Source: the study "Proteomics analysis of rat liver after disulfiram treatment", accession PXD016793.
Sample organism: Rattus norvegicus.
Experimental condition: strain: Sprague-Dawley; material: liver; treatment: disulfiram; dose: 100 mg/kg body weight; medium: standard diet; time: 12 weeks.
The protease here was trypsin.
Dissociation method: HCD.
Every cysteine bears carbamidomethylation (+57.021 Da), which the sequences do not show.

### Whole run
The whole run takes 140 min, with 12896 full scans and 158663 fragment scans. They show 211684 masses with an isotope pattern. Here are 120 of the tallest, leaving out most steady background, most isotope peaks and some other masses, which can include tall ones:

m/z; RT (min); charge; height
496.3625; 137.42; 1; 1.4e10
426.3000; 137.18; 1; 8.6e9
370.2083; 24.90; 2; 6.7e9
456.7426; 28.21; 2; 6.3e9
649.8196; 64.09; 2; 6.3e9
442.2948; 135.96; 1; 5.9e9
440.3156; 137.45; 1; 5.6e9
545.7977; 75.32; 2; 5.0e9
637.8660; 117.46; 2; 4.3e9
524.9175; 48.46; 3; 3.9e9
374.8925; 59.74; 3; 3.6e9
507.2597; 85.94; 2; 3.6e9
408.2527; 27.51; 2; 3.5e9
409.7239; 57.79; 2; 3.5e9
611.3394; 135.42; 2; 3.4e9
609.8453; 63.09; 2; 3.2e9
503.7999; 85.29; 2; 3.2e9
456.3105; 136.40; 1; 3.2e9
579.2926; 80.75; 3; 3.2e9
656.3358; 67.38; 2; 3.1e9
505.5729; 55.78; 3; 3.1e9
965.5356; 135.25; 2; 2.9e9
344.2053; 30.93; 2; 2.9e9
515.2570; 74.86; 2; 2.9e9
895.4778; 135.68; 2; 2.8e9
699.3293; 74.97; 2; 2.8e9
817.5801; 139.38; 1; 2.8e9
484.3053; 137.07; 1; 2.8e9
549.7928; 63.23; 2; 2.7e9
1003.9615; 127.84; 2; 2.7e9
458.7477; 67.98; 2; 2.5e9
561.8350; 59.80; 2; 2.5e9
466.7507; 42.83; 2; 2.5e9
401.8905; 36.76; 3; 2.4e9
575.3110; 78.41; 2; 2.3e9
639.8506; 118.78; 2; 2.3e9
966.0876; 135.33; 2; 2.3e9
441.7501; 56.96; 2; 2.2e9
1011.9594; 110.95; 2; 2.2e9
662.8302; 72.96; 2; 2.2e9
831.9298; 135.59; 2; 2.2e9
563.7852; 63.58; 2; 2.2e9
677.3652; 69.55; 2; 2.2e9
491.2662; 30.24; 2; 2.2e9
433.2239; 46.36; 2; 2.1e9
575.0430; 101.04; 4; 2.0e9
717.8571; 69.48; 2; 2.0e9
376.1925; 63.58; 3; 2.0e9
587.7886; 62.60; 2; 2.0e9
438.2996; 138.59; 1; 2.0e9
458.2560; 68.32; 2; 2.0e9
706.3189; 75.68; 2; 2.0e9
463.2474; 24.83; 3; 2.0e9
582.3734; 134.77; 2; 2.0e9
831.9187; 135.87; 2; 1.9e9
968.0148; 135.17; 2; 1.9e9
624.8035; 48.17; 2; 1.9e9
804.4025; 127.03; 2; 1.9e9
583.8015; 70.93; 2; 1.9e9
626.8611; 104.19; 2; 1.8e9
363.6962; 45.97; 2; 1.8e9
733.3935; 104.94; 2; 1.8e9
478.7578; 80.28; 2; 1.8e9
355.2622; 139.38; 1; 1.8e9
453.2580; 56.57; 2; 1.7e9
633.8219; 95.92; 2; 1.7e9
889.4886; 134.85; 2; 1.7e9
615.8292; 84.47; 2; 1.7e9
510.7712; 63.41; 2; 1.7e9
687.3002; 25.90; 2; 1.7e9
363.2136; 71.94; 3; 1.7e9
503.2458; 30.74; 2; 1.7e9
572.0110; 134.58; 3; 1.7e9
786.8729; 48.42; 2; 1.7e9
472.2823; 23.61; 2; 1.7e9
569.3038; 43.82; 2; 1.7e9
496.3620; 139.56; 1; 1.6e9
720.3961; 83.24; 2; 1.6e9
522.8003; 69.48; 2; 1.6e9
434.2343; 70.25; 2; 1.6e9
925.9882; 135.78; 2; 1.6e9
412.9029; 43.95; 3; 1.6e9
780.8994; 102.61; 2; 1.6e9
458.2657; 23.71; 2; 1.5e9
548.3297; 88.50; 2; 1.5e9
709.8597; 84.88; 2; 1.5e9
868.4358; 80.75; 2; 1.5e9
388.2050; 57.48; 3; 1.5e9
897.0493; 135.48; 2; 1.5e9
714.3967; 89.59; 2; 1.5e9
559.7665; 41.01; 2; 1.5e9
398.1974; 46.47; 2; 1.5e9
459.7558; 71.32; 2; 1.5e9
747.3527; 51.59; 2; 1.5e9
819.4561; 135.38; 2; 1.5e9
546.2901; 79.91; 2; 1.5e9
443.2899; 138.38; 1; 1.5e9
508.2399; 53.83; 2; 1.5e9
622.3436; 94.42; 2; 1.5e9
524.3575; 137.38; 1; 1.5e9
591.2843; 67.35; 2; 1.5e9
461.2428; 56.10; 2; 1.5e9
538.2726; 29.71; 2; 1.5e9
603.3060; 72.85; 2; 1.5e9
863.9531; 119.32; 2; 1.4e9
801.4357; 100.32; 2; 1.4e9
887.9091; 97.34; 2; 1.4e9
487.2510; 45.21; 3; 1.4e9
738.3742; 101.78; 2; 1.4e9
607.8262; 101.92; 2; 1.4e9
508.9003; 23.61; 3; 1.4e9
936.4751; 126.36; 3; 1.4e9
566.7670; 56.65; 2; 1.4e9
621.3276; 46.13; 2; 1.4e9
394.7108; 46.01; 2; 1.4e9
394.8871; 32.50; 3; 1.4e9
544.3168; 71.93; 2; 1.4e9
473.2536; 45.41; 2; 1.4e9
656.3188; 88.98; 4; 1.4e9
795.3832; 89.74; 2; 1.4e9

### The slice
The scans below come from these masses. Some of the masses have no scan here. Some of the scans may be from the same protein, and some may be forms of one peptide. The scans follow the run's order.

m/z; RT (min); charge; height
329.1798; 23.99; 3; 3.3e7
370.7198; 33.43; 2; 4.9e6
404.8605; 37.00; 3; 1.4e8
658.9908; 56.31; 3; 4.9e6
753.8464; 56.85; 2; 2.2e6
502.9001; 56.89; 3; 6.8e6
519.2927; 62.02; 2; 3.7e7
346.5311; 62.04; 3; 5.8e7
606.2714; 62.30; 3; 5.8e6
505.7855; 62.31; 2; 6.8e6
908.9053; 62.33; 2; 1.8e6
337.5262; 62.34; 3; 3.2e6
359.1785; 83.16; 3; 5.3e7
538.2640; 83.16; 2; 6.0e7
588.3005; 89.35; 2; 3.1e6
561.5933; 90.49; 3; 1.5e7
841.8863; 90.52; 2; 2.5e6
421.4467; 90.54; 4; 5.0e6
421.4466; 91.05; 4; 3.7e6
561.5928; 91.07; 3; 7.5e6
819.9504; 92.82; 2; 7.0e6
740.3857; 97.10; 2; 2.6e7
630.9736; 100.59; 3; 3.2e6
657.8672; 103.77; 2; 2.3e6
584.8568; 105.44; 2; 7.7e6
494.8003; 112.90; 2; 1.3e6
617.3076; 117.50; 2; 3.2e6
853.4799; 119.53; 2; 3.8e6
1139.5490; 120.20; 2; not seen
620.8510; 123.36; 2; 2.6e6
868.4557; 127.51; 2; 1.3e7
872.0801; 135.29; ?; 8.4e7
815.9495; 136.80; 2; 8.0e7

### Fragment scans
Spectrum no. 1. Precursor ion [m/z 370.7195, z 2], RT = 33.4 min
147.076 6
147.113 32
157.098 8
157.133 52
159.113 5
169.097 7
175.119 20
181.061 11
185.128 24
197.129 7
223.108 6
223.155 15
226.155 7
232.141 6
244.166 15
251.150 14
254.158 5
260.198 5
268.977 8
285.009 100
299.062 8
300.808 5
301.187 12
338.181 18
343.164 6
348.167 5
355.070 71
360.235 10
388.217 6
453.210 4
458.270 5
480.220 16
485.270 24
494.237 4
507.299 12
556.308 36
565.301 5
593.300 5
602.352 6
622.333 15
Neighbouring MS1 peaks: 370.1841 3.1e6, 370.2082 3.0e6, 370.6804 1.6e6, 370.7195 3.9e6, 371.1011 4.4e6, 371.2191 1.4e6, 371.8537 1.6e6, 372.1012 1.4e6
Labelled peaks: 147.113 y1 | 244.166 y2 | 301.187 y3 | 388.217 y4 | 485.270 y5 | 556.308 y6 | 185.128 b2 | 226.155 y2-H2O | 157.133 a2
Possible identities:
1) ALAPSGPK - almost certain
Source protein: Xaa-Pro dipeptidase (Pepd, Q5I0D7)

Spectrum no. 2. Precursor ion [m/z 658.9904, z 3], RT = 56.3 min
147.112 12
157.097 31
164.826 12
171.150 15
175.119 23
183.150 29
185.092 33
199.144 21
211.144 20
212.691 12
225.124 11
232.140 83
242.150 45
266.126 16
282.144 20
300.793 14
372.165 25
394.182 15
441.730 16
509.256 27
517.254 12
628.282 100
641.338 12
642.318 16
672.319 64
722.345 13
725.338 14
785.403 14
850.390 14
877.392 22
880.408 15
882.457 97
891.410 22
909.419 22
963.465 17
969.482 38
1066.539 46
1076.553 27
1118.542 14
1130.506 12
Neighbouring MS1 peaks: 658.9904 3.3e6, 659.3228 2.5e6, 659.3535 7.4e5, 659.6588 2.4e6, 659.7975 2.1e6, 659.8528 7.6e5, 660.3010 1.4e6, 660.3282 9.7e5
Labelled peaks: 147.112 y1 | 509.256 y5 | 672.319 y6 | 785.403 y7 | 882.457 y8 | 441.730 y8 2+ | 969.482 y9 | 1066.539 y10 | 372.165 b3 | 628.282 b5 | 725.338 b6 | 909.419 b8 | 891.410 b8-H2O | 157.097 internal-PS-CO | 183.150 internal-PI-CO | 185.092 internal-PS | 211.144 internal-PI | 266.126 internal-HQ | 282.144 internal-PPS | 394.182 internal-HQQ
Possible identities:
1) YAHQQPPSPSPIYSSSTK - almost certain
Source protein: Paxillin (Pxn, Q66H76)

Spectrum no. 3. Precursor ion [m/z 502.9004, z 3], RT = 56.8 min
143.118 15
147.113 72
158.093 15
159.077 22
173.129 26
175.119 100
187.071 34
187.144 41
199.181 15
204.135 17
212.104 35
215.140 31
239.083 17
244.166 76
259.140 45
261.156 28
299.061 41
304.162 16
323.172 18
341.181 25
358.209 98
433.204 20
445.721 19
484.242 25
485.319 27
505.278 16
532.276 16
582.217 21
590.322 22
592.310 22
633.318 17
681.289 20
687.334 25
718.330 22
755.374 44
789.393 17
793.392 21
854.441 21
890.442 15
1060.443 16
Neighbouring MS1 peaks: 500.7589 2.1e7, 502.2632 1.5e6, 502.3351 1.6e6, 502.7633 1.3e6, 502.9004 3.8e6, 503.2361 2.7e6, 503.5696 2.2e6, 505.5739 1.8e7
Labelled peaks: 147.113 y1 | 261.156 y2 | 358.209 y3 | 505.278 y4 | 592.310 y5 | 755.374 y6 | 854.441 y7 | 718.330 y12 2+ | 341.181 y3-NH3
Possible identities:
1) AGEEEHVYSFPNK - almost certain
Source protein: Paxillin (Pxn, Q66H76)

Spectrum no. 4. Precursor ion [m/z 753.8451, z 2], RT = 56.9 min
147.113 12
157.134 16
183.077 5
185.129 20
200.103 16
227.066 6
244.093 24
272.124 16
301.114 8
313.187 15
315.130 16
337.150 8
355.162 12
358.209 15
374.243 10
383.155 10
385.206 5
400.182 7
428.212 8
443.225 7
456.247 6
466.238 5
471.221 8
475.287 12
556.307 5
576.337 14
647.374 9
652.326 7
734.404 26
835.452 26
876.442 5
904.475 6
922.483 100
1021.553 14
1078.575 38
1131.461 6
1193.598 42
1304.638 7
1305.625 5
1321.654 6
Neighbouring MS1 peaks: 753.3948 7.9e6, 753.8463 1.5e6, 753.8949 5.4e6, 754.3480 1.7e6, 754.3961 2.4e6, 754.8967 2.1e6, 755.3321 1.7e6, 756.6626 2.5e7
Labelled peaks: 147.113 y1 | 358.209 y3 | 1131.461 b10-H2O
Possible identities:
1) AGEEEHVYSFPNK - about even
Source protein: Paxillin (Pxn, Q66H76), if the peptide is right
Probable second peptide in the scan: IAQDGVSTSATTNLK (2+), giving 185.129 b2 | 313.187 b3 | 374.243 y3 | 428.212 b4 | 475.287 y4 | 576.337 y5 | 647.374 y6 | 734.404 y7 | 835.452 y8 | 922.483 y9 | 1021.553 y10 | 1078.575 y11 | 1193.598 y12 | 1321.654 y13

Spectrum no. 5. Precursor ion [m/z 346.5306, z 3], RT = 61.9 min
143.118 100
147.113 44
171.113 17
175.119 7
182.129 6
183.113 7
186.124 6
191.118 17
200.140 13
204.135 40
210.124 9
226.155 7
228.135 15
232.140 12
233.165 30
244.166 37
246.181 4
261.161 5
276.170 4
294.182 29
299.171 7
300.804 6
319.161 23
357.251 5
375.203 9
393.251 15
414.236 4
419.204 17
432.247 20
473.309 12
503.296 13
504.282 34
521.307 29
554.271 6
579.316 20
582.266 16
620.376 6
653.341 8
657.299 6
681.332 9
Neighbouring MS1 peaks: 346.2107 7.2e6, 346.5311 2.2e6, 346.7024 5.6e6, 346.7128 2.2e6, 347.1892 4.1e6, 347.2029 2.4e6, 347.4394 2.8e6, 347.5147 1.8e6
Labelled peaks: 147.113 y1 | 244.166 y2 | 357.251 y3 | 419.204 b3 | 582.266 b4 | 681.332 b5 | 226.155 y2-H2O | 554.271 a4 | 653.341 a5
Possible identities:
1) FRDYVIPK - almost certain
Source protein: Cytochrome P450 2C23 (Cyp2c23, P24470)

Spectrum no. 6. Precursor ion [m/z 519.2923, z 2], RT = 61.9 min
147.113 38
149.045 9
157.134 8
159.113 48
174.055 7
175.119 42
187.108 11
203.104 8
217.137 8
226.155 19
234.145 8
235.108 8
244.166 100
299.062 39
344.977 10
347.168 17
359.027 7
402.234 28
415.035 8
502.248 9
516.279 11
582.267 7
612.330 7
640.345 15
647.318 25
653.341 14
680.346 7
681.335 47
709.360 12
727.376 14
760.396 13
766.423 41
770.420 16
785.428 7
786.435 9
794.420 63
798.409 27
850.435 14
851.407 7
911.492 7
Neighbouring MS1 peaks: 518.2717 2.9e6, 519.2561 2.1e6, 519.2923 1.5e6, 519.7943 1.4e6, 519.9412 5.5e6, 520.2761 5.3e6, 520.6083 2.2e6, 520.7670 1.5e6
Same neutral mass as scan 5, at another charge and at about the same time. Recurring here: scan 5's b4, b5, y1 and y2.
Labelled peaks: 147.113 y1 | 244.166 y2 | 582.267 b4 | 681.335 b5 | 794.420 b6 | 226.155 y2-H2O | 653.341 a5 | 766.423 a6
Possible identities:
1) FRDYVIPK - highly likely
Source protein: Cytochrome P450 2C23 (Cyp2c23, P24470)
Probable second peptide in the scan: RPISADSAIMNPASK (3+), giving 234.145 y2 | 402.234 y4 | 516.279 y5 | 640.345 b6 | 647.318 y6 | 727.376 b7 | 798.409 b8 | 911.492 b9

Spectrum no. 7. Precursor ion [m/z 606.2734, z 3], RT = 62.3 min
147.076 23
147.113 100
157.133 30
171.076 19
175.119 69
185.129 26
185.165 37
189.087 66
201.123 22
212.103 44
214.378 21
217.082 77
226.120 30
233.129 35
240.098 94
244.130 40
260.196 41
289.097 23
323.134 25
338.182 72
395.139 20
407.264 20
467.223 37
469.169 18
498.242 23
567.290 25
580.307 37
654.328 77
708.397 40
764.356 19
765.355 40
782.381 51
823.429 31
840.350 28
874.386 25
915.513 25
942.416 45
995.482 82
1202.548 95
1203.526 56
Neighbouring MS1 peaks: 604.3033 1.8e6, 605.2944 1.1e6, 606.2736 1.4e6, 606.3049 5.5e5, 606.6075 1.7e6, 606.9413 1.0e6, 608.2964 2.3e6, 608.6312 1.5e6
Labelled peaks: 147.113 y1 | 260.196 y2 | 407.264 y3 | 567.290 y4 | 654.328 y5 | 782.381 y6 | 942.416 y7 | 1202.548 y9 | 765.355 y6-NH3 | 240.098 b2-H2O | 469.169 b4-H2O | 395.139 internal-SCF
Possible identities:
1) EQNDKPYCQSCFLK - almost certain
Source protein: Paxillin (Pxn, Q66H76)

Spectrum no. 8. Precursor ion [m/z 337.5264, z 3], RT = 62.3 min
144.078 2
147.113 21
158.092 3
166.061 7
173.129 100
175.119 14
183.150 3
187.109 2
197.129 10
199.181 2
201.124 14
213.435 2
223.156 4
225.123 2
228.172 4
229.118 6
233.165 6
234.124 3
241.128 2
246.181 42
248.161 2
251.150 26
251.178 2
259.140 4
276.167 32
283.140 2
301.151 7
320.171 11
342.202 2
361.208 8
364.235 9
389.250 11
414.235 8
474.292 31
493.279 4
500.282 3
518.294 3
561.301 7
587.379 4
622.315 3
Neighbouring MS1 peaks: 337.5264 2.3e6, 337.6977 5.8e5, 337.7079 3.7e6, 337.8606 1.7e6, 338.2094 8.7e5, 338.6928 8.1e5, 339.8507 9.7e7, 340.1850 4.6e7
Labelled peaks: 175.119 y1 | 276.167 y2 | 389.250 y3 | 518.294 y4 | 251.150 b2 | 364.235 b3 | 493.279 b4 | 622.315 b5 | 158.092 y1-NH3 | 259.140 y2-NH3 | 500.282 y4-H2O | 223.156 a2
Possible identities:
1) IHLEELTR - almost certain
Source protein: Xaa-Pro dipeptidase (Pepd, Q5I0D7)

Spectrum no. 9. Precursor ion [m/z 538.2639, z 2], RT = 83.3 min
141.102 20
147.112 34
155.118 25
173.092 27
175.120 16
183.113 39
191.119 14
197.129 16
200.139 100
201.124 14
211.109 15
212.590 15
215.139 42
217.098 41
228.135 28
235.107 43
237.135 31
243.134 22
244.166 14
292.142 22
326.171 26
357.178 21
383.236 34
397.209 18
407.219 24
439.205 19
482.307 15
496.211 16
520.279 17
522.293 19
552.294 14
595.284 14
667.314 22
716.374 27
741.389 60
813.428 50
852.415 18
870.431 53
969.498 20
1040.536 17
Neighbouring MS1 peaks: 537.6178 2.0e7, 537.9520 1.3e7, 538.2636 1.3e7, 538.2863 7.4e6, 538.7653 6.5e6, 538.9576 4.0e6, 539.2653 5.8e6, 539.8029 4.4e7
Labelled peaks: 147.112 y1 | 522.293 y4 | 716.374 y6 | 813.428 y7 | 407.219 y7 2+ | 235.107 a2
Possible identities:
1) FDPGHFLDK - almost certain
Source protein: Cytochrome P450 2C23 (Cyp2c23, P24470)
Probable second peptide in the scan: NLELTAVEGSDVHVK (3+), giving 228.135 b2 | 357.178 b3 | 482.307 y4 | 741.389 y7 | 870.431 y8 | 969.498 y9 | 1040.536 y10

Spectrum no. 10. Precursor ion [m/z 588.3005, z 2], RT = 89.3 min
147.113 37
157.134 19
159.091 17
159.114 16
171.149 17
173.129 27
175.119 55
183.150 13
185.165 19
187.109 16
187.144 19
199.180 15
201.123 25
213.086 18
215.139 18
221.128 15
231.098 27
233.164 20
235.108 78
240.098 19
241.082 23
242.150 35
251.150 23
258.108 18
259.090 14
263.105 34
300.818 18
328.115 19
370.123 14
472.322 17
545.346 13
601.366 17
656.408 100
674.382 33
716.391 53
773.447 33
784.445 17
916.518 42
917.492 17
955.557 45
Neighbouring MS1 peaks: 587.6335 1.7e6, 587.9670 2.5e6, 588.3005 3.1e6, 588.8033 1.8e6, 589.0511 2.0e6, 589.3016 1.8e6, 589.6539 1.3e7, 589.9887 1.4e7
Labelled peaks: 175.119 y1 | 472.322 y4 | 601.366 y5 | 716.391 y6 | 916.518 y8 | 259.090 b2 | 241.082 b2-H2O | 328.115 b3-H2O | 231.098 a2
Possible identities:
1) EESLDEALLR picked at isotope +1 - almost certain
Source protein: Ubiquitin-like modifier activating enzyme 7 (Uba7, A0A8I6G652)

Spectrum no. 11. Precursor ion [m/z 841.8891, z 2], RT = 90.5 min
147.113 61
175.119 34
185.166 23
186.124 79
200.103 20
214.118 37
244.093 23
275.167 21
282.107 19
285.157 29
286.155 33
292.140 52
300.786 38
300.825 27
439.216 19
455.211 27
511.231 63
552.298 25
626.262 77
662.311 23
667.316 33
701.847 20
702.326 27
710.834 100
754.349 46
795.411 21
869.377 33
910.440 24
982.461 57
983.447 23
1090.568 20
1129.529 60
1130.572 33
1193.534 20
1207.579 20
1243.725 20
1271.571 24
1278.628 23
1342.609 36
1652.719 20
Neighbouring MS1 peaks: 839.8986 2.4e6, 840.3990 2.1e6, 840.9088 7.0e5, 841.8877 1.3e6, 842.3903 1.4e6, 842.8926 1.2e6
Relative to scan 9, the neutral mass is about 607.25 Da heavier. The peaks in common include that scan's y1. Moved by the same mass, divided by the ion's charge: scan 9's y4 to 1129.529 (y9 here), y7 2+ to 710.834 (y12 2+ here).
Labelled peaks: 147.113 y1 | 511.231 y4 | 626.262 y5 | 754.349 y6 | 869.377 y7 | 982.461 y8 | 1129.529 y9 | 662.311 y11 2+ | 710.834 y12 2+ | 702.326 y12-NH3 2+ | 292.140 internal-PGH | 667.316 internal-PGHFLD
Possible identities:
1) FDPGHFLDKN[Deamidated]GCFK - almost certain
Source protein: Cytochrome P450 2C23 (Cyp2c23, P24470)

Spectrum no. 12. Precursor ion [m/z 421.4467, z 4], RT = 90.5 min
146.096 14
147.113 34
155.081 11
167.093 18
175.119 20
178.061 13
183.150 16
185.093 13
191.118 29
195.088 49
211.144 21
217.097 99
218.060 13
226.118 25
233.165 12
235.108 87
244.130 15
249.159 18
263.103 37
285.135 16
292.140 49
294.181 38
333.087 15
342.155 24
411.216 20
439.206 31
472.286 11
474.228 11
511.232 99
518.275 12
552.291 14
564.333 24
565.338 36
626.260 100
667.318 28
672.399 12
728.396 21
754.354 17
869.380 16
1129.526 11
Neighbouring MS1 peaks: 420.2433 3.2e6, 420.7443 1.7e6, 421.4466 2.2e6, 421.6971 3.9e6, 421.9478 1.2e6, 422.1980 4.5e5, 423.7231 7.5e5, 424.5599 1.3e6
The same neutral mass as scan 11, in a different charge state and at about the same time. Shared peaks include that scan's y1, y4, y5, y6, y7 and y9.
Labelled peaks: 147.113 y1 | 294.181 y2 | 511.232 y4 | 626.260 y5 | 754.354 y6 | 869.380 y7 | 1129.526 y9 | 474.228 y12 3+ | 263.103 b2 | 235.108 a2 | 155.081 internal-PG | 167.093 internal-GH-CO | 195.088 internal-GH | 218.060 internal-GC | 244.130 internal-DK | 285.135 internal-HF | 292.140 internal-PGH | 333.087 internal-N[Deamidated]GC | 342.155 internal-GHF | 439.206 internal-PGHF | 552.291 internal-PGHFL | 667.318 internal-PGHFLD
Possible identities:
1) FDPGHFLDKN[Deamidated]GCFK - almost certain
Source protein: Cytochrome P450 2C23 (Cyp2c23, P24470)

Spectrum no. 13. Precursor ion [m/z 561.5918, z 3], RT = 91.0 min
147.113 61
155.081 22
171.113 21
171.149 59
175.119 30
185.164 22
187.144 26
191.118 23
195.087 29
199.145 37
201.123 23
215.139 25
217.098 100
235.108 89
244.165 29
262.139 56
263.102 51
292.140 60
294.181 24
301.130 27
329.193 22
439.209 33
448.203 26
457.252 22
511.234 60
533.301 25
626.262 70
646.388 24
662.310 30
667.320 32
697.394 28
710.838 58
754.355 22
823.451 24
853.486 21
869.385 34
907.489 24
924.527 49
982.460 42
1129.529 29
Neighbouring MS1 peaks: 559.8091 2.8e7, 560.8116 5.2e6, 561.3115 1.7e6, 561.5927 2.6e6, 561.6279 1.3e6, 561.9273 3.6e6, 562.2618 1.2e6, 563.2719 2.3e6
The same neutral mass as scan 12, at another charge. Recurring here: that scan's b2, y1, y2, y4, y5, y6, y7 and y9.
Labelled peaks: 147.113 y1 | 294.181 y2 | 511.234 y4 | 626.262 y5 | 754.355 y6 | 869.385 y7 | 982.460 y8 | 1129.529 y9 | 662.310 y11 2+ | 710.838 y12 2+ | 263.102 b2 | 235.108 a2 | 292.140 internal-PGH | 439.209 internal-PGHF | 667.320 internal-PGHFLD
Possible identities:
1) FDPGHFLDKN[Deamidated]GCFK - almost certain
Source protein: Cytochrome P450 2C23 (Cyp2c23, P24470)

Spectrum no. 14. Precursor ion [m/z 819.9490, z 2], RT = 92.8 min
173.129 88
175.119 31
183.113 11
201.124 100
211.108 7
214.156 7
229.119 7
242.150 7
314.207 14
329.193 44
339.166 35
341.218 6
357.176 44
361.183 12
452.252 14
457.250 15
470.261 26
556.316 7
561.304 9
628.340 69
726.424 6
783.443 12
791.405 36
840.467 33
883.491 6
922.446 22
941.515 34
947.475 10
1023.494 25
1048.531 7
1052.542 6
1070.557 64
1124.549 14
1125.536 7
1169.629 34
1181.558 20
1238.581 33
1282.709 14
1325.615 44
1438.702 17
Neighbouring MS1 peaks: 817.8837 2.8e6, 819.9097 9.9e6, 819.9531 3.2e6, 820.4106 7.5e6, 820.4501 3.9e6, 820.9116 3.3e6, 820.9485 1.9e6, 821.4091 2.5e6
Labelled peaks: 175.119 y1 | 329.193 y3 | 457.250 y4 | 556.316 y5 | 726.424 y7 | 783.443 y8 | 840.467 y9 | 941.515 y10 | 1070.557 y11 | 1169.629 y12 | 1282.709 y13 | 229.119 b2 | 357.176 b3 | 470.261 b4 | 1052.542 y11-H2O | 211.108 b2-H2O | 339.166 b3-H2O | 452.252 b4-H2O | 201.124 a2 | 214.156 internal-QL-CO | 242.150 internal-QL | 341.218 internal-VQL
Possible identities:
1) EVQLVETGGGLVQPGR - highly likely
Source protein: Ighg protein (Ighg, Q4VBH1)

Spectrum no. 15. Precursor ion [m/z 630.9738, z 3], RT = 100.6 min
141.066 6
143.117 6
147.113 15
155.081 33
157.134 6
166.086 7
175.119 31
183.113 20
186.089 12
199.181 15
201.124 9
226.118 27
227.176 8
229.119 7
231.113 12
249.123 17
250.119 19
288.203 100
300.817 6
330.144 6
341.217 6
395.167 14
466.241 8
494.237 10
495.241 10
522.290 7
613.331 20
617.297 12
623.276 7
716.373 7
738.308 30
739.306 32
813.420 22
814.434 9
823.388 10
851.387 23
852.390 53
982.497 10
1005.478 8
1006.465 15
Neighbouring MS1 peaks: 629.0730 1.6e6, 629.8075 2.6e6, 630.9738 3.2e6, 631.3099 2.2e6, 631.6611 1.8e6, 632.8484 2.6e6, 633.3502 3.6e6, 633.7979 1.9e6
Relative to scan 9, this peptide measures about 815.39 Da heavier. Recurring here: that scan's y1, y4, y6 and y7.
Labelled peaks: 147.113 y1 | 522.290 y4 | 716.373 y6 | 813.420 y7 | 330.144 b3-H2O | 249.123 a2
Possible identities:
1) EFANPEKFDPGHFLDK - highly likely
Source protein: Cytochrome P450 2C23 (Cyp2c23, P24470)

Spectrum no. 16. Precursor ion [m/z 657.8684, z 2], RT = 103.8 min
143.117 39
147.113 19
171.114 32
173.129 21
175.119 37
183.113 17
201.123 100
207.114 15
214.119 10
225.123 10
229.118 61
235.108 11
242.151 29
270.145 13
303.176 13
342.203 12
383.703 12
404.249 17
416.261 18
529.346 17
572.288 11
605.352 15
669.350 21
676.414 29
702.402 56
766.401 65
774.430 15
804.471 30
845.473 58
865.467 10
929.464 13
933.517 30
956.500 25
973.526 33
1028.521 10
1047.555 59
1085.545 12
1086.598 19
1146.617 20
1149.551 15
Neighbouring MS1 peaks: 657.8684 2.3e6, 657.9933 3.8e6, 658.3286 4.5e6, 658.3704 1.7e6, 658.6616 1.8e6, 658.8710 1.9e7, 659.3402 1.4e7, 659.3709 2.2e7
Labelled peaks: 147.113 y1 | 404.249 y4 | 774.430 y7 | 845.473 y8 | 973.526 y9 | 1086.598 y10 | 229.118 b2 | 342.203 b3 | 956.500 y9-NH3 | 201.123 a2
Possible identities:
1) DLLQAEQLGSLK - almost certain
Source protein: Nuclear pore complex protein Nup133 (Nup133, D3Z8B2)

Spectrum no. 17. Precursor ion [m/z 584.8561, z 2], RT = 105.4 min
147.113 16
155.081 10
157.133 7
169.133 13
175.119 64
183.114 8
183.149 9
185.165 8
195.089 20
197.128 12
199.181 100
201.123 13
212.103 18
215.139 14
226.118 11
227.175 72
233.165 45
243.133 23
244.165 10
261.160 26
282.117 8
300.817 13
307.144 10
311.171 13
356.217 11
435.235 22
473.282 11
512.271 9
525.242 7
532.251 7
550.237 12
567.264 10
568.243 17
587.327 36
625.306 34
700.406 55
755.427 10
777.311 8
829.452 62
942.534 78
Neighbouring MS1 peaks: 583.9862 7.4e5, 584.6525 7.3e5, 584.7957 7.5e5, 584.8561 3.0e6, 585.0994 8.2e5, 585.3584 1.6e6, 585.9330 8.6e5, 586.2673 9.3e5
Labelled peaks: 175.119 y1 | 473.282 y4 | 587.327 y5 | 700.406 y6 | 829.452 y7 | 942.534 y8 | 227.175 b2 | 199.181 a2 | 215.139 internal-LE-CO | 243.133 internal-LE | 356.217 internal-LLE
Possible identities:
1) LLLELNAVQR - almost certain
Source protein: Paxillin (Pxn, Q66H76)

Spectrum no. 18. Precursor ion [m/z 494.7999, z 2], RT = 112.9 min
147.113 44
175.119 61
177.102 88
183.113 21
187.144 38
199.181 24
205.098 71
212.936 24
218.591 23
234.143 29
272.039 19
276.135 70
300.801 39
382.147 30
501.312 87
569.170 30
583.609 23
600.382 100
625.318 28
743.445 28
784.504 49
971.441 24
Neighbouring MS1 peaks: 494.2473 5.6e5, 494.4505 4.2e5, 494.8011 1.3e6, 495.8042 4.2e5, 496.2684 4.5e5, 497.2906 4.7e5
Labelled peaks: 175.119 y1 | 501.312 y5 | 600.382 y6 | 784.504 y8 | 205.098 b2 | 276.135 b3 | 177.102 a2
Possible identities:
1) GFALVGLGVR - highly likely
Source protein: Ubiquitin-like modifier activating enzyme 7 (Uba7, A0A8I6G652)

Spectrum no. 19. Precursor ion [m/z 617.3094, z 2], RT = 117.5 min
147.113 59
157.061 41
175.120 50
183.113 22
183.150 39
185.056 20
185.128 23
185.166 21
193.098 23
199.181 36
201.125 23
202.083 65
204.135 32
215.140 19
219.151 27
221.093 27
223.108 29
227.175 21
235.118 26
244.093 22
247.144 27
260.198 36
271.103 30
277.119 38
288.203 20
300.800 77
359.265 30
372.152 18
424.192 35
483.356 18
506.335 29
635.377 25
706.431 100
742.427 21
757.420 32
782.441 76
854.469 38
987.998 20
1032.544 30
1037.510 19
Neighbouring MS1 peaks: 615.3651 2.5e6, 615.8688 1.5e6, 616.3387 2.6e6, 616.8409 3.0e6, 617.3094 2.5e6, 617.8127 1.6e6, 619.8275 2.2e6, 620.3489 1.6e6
Labelled peaks: 147.113 y1 | 260.198 y2 | 359.265 y3 | 506.335 y4 | 635.377 y5 | 782.441 y6 | 1032.544 y8 | 202.083 b2 | 185.056 b2-NH3 | 271.103 b3-H2O
Possible identities:
1) SNSYFEFVLK - almost certain
Source protein: Nuclear pore complex protein Nup133 (Nup133, D3Z8B2)

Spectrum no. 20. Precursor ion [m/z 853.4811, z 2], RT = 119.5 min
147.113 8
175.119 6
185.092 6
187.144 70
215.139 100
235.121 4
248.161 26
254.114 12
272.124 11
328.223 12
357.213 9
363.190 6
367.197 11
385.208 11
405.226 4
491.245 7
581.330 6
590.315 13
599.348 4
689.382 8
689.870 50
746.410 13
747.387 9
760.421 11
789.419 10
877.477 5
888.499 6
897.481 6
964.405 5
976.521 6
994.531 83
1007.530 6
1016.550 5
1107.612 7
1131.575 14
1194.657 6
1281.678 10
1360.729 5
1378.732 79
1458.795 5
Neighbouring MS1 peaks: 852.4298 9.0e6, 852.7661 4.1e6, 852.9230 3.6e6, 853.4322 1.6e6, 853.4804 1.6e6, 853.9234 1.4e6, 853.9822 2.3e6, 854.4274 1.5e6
Labelled peaks: 147.113 y1 | 248.161 y2 | 363.190 y3 | 491.245 y4 | 590.315 y5 | 689.382 y6 | 760.421 y7 | 897.481 y8 | 994.531 y9 | 1107.612 y10 | 1194.657 y11 | 1281.678 y12 | 1378.732 y13 | 689.870 y13 2+ | 746.410 y14 2+ | 215.139 b2 | 328.223 b3 | 1458.795 b14 | 976.521 y9-H2O | 1360.729 y13-H2O | 581.330 b6-H2O | 187.144 a2 | 185.092 internal-PS | 235.121 internal-PH | 254.114 internal-PSS-H2O | 272.124 internal-PSS | 385.208 internal-LPSS | 405.226 internal-PHAV
Possible identities:
1) TLLPSSLPHAVVQDTK - almost certain
Source protein: Cytochrome P450 2C23 (Cyp2c23, P24470)

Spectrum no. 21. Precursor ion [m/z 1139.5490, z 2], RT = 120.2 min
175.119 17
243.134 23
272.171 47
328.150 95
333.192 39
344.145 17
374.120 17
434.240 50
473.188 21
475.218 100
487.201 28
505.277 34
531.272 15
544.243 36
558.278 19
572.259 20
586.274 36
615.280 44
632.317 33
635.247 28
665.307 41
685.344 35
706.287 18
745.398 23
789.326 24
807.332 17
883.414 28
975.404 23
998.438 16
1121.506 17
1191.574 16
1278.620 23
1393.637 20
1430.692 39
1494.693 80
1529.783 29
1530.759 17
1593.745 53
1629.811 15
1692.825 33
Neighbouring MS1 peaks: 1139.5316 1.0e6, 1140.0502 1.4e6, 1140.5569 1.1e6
Labelled peaks: 175.119 y1 | 272.171 y2 | 531.272 y4 | 632.317 y5 | 745.398 y6 | 1191.574 y10 | 1278.620 y11 | 1393.637 y12 | 1494.693 y13 | 1593.745 y14 | 1692.825 y15 | 243.134 b2 | 487.201 b4 | 586.274 b5 | 685.344 b6 | 615.280 y5-NH3 | 1430.692 y13-CH4SO | 558.278 a5 | 344.145 internal-EDV | 374.120 internal-EED | 473.188 internal-EEDV
Possible identities:
1) IEEDVVVTDSGM[Oxidation]ELLTCVPR - almost certain
Source protein: Xaa-Pro dipeptidase (Pepd, Q5I0D7)

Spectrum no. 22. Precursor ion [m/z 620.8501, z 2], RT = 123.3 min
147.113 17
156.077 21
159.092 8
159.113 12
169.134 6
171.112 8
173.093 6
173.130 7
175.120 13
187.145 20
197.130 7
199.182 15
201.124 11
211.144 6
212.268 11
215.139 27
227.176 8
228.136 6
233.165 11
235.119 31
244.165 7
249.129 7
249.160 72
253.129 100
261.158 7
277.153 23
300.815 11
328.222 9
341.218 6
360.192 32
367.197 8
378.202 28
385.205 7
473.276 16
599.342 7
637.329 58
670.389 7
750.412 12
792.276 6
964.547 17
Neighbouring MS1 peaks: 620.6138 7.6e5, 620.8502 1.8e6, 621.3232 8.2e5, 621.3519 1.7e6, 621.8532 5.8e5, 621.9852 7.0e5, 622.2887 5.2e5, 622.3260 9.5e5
Labelled peaks: 156.077 y1 | 253.129 y2 | 637.329 y6 | 750.412 y7 | 964.547 y9 | 277.153 b2 | 378.202 b3 | 235.119 y2-H2O | 360.192 b3-H2O | 473.276 b4-H2O | 249.160 a2 | 173.130 internal-SL-CO | 187.145 internal-IT-CO | 197.130 internal-IT-H2O | 199.182 internal-LL-CO | 201.124 internal-SL | 211.144 internal-LP | 215.139 internal-IT | 227.176 internal-LL | 328.222 internal-ITL | 385.205 internal-LPSS
Possible identities:
1) YITLLPSSLPH - almost certain
Source protein: Cytochrome P450 2C23 (Cyp2c23, P24470)

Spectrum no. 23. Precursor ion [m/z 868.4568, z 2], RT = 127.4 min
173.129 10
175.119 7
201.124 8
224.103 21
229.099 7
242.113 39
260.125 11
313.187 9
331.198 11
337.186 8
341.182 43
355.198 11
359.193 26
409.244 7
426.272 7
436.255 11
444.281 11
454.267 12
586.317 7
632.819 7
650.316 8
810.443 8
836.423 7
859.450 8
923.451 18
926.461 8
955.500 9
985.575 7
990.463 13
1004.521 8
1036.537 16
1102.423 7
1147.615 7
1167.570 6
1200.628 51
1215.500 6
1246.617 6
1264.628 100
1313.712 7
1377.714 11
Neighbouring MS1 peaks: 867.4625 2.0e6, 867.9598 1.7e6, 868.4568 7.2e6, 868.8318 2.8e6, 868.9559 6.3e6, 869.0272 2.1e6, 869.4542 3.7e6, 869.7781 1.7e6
Labelled peaks: 650.316 y5 | 836.423 y7 | 923.451 y8 | 1036.537 y9 | 1167.570 y10 | 1264.628 y11 | 632.819 y11 2+ | 1377.714 y12 | 260.125 b3 | 359.193 b4 | 586.317 y5-CH4SO | 1200.628 y11-CH4SO | 1246.617 y11-H2O | 1313.712 y12-CH4SO | 242.113 b3-H2O | 341.182 b4-H2O | 454.267 b5-H2O | 331.198 a4 | 859.450 p-H2O 2+ | 173.129 internal-TV-CO | 201.124 internal-TV | 229.099 internal-PM
Possible identities:
1) GTTVLPMLSSVM[Oxidation]LDQK - almost certain
Source protein: Cytochrome P450 2C23 (Cyp2c23, P24470)

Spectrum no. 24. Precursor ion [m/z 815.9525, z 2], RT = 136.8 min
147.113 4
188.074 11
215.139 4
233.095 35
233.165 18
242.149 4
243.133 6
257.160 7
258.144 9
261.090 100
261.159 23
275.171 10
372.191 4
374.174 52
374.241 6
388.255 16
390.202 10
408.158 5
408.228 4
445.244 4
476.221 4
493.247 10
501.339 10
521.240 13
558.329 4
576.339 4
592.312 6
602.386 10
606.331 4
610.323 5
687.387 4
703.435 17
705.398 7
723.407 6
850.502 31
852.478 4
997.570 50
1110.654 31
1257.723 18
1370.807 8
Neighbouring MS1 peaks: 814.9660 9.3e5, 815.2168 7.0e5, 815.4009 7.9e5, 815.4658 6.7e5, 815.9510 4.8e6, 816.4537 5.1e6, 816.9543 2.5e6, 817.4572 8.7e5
Labelled peaks: 147.113 y1 | 275.171 y2 | 388.255 y3 | 501.339 y4 | 602.386 y5 | 703.435 y6 | 850.502 y7 | 997.570 y8 | 1110.654 y9 | 1257.723 y10 | 1370.807 y11 | 261.090 b2 | 374.174 b3 | 521.240 b4 | 257.160 y2-H2O | 258.144 y2-NH3 | 233.095 a2 | 493.247 a4 | 215.139 internal-TL | 233.165 internal-LF-CO | 242.149 internal-LQ | 243.133 internal-EL | 261.159 internal-LF | 372.191 internal-ELF-H2O | 374.241 internal-LFL | 390.202 internal-ELF | 408.228 internal-FLF
Possible identities:
1) MELFLFFTTLLQK - almost certain
Source protein: Cytochrome P450 2C23 (Cyp2c23, P24470)

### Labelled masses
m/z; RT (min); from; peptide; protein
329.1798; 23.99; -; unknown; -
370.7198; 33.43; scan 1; ALAPSGPK; Pepd
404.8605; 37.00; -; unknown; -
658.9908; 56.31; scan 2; YAHQQPPSPSPIYSSSTK; Pxn
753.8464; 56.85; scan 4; AGEEEHVYSFPNK (uncertain); Pxn, if the peptide is right
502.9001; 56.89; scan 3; AGEEEHVYSFPNK; Pxn
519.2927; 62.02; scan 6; FRDYVIPK; Cyp2c23
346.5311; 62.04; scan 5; FRDYVIPK; Cyp2c23
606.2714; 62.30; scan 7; EQNDKPYCQSCFLK; Pxn
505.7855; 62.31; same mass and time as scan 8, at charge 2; IHLEELTR; Pepd
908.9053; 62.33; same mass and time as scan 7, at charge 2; EQNDKPYCQSCFLK; Pxn
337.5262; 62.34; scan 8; IHLEELTR; Pepd
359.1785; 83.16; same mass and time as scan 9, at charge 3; FDPGHFLDK; Cyp2c23
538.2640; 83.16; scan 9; FDPGHFLDK; Cyp2c23
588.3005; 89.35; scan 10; EESLDEALLR picked at isotope +1; Uba7
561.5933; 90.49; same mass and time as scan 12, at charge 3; FDPGHFLDKN[Deamidated]GCFK; Cyp2c23
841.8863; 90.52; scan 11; FDPGHFLDKN[Deamidated]GCFK; Cyp2c23
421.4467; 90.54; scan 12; FDPGHFLDKN[Deamidated]GCFK; Cyp2c23
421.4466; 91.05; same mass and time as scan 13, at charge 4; FDPGHFLDKN[Deamidated]GCFK; Cyp2c23
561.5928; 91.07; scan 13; FDPGHFLDKN[Deamidated]GCFK; Cyp2c23
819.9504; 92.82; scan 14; EVQLVETGGGLVQPGR; Ighg
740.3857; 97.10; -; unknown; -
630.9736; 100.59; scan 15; EFANPEKFDPGHFLDK; Cyp2c23
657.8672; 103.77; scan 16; DLLQAEQLGSLK; Nup133
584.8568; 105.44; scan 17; LLLELNAVQR; Pxn
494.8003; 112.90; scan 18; GFALVGLGVR; Uba7
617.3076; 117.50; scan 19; SNSYFEFVLK; Nup133
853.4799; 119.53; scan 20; TLLPSSLPHAVVQDTK; Cyp2c23
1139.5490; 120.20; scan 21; IEEDVVVTDSGM[Oxidation]ELLTCVPR; Pepd
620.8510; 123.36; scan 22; YITLLPSSLPH; Cyp2c23
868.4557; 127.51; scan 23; GTTVLPMLSSVM[Oxidation]LDQK; Cyp2c23
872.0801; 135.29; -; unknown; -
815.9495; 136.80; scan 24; MELFLFFTTLLQK; Cyp2c23

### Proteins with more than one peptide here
- Scans 1, 8 and 21: 3 peptides of Xaa-Pro dipeptidase (Pepd, Q5I0D7). These scans cover residues 336-343, 451-470 and 485-492 of its 492 residues.
- Scans 2, 3, 7 and 17: 4 peptides of Paxillin (Pxn, Q66H76). These scans cover residues 76-93, 111-123, 148-157 and 570-583 of its 586 residues. Scan 4 may belong here too.
- Scans 5, 6, 9, 11, 12, 13, 15, 20, 22, 23 and 24: 8 peptides of Cytochrome P450 2C23 (Cyp2c23, P24470). These scans cover residues 362-424 and 447-459 of its 494 residues.
- Scans 10 and 18: 2 peptides of Ubiquitin-like modifier activating enzyme 7 (Uba7, A0A8I6G652). These scans cover residues 325-334 and 437-446 of its 992 residues.
- Scans 16 and 19: 2 peptides of Nuclear pore complex protein Nup133 (Nup133, D3Z8B2). These scans cover residues 1122-1143 of its 1154 residues.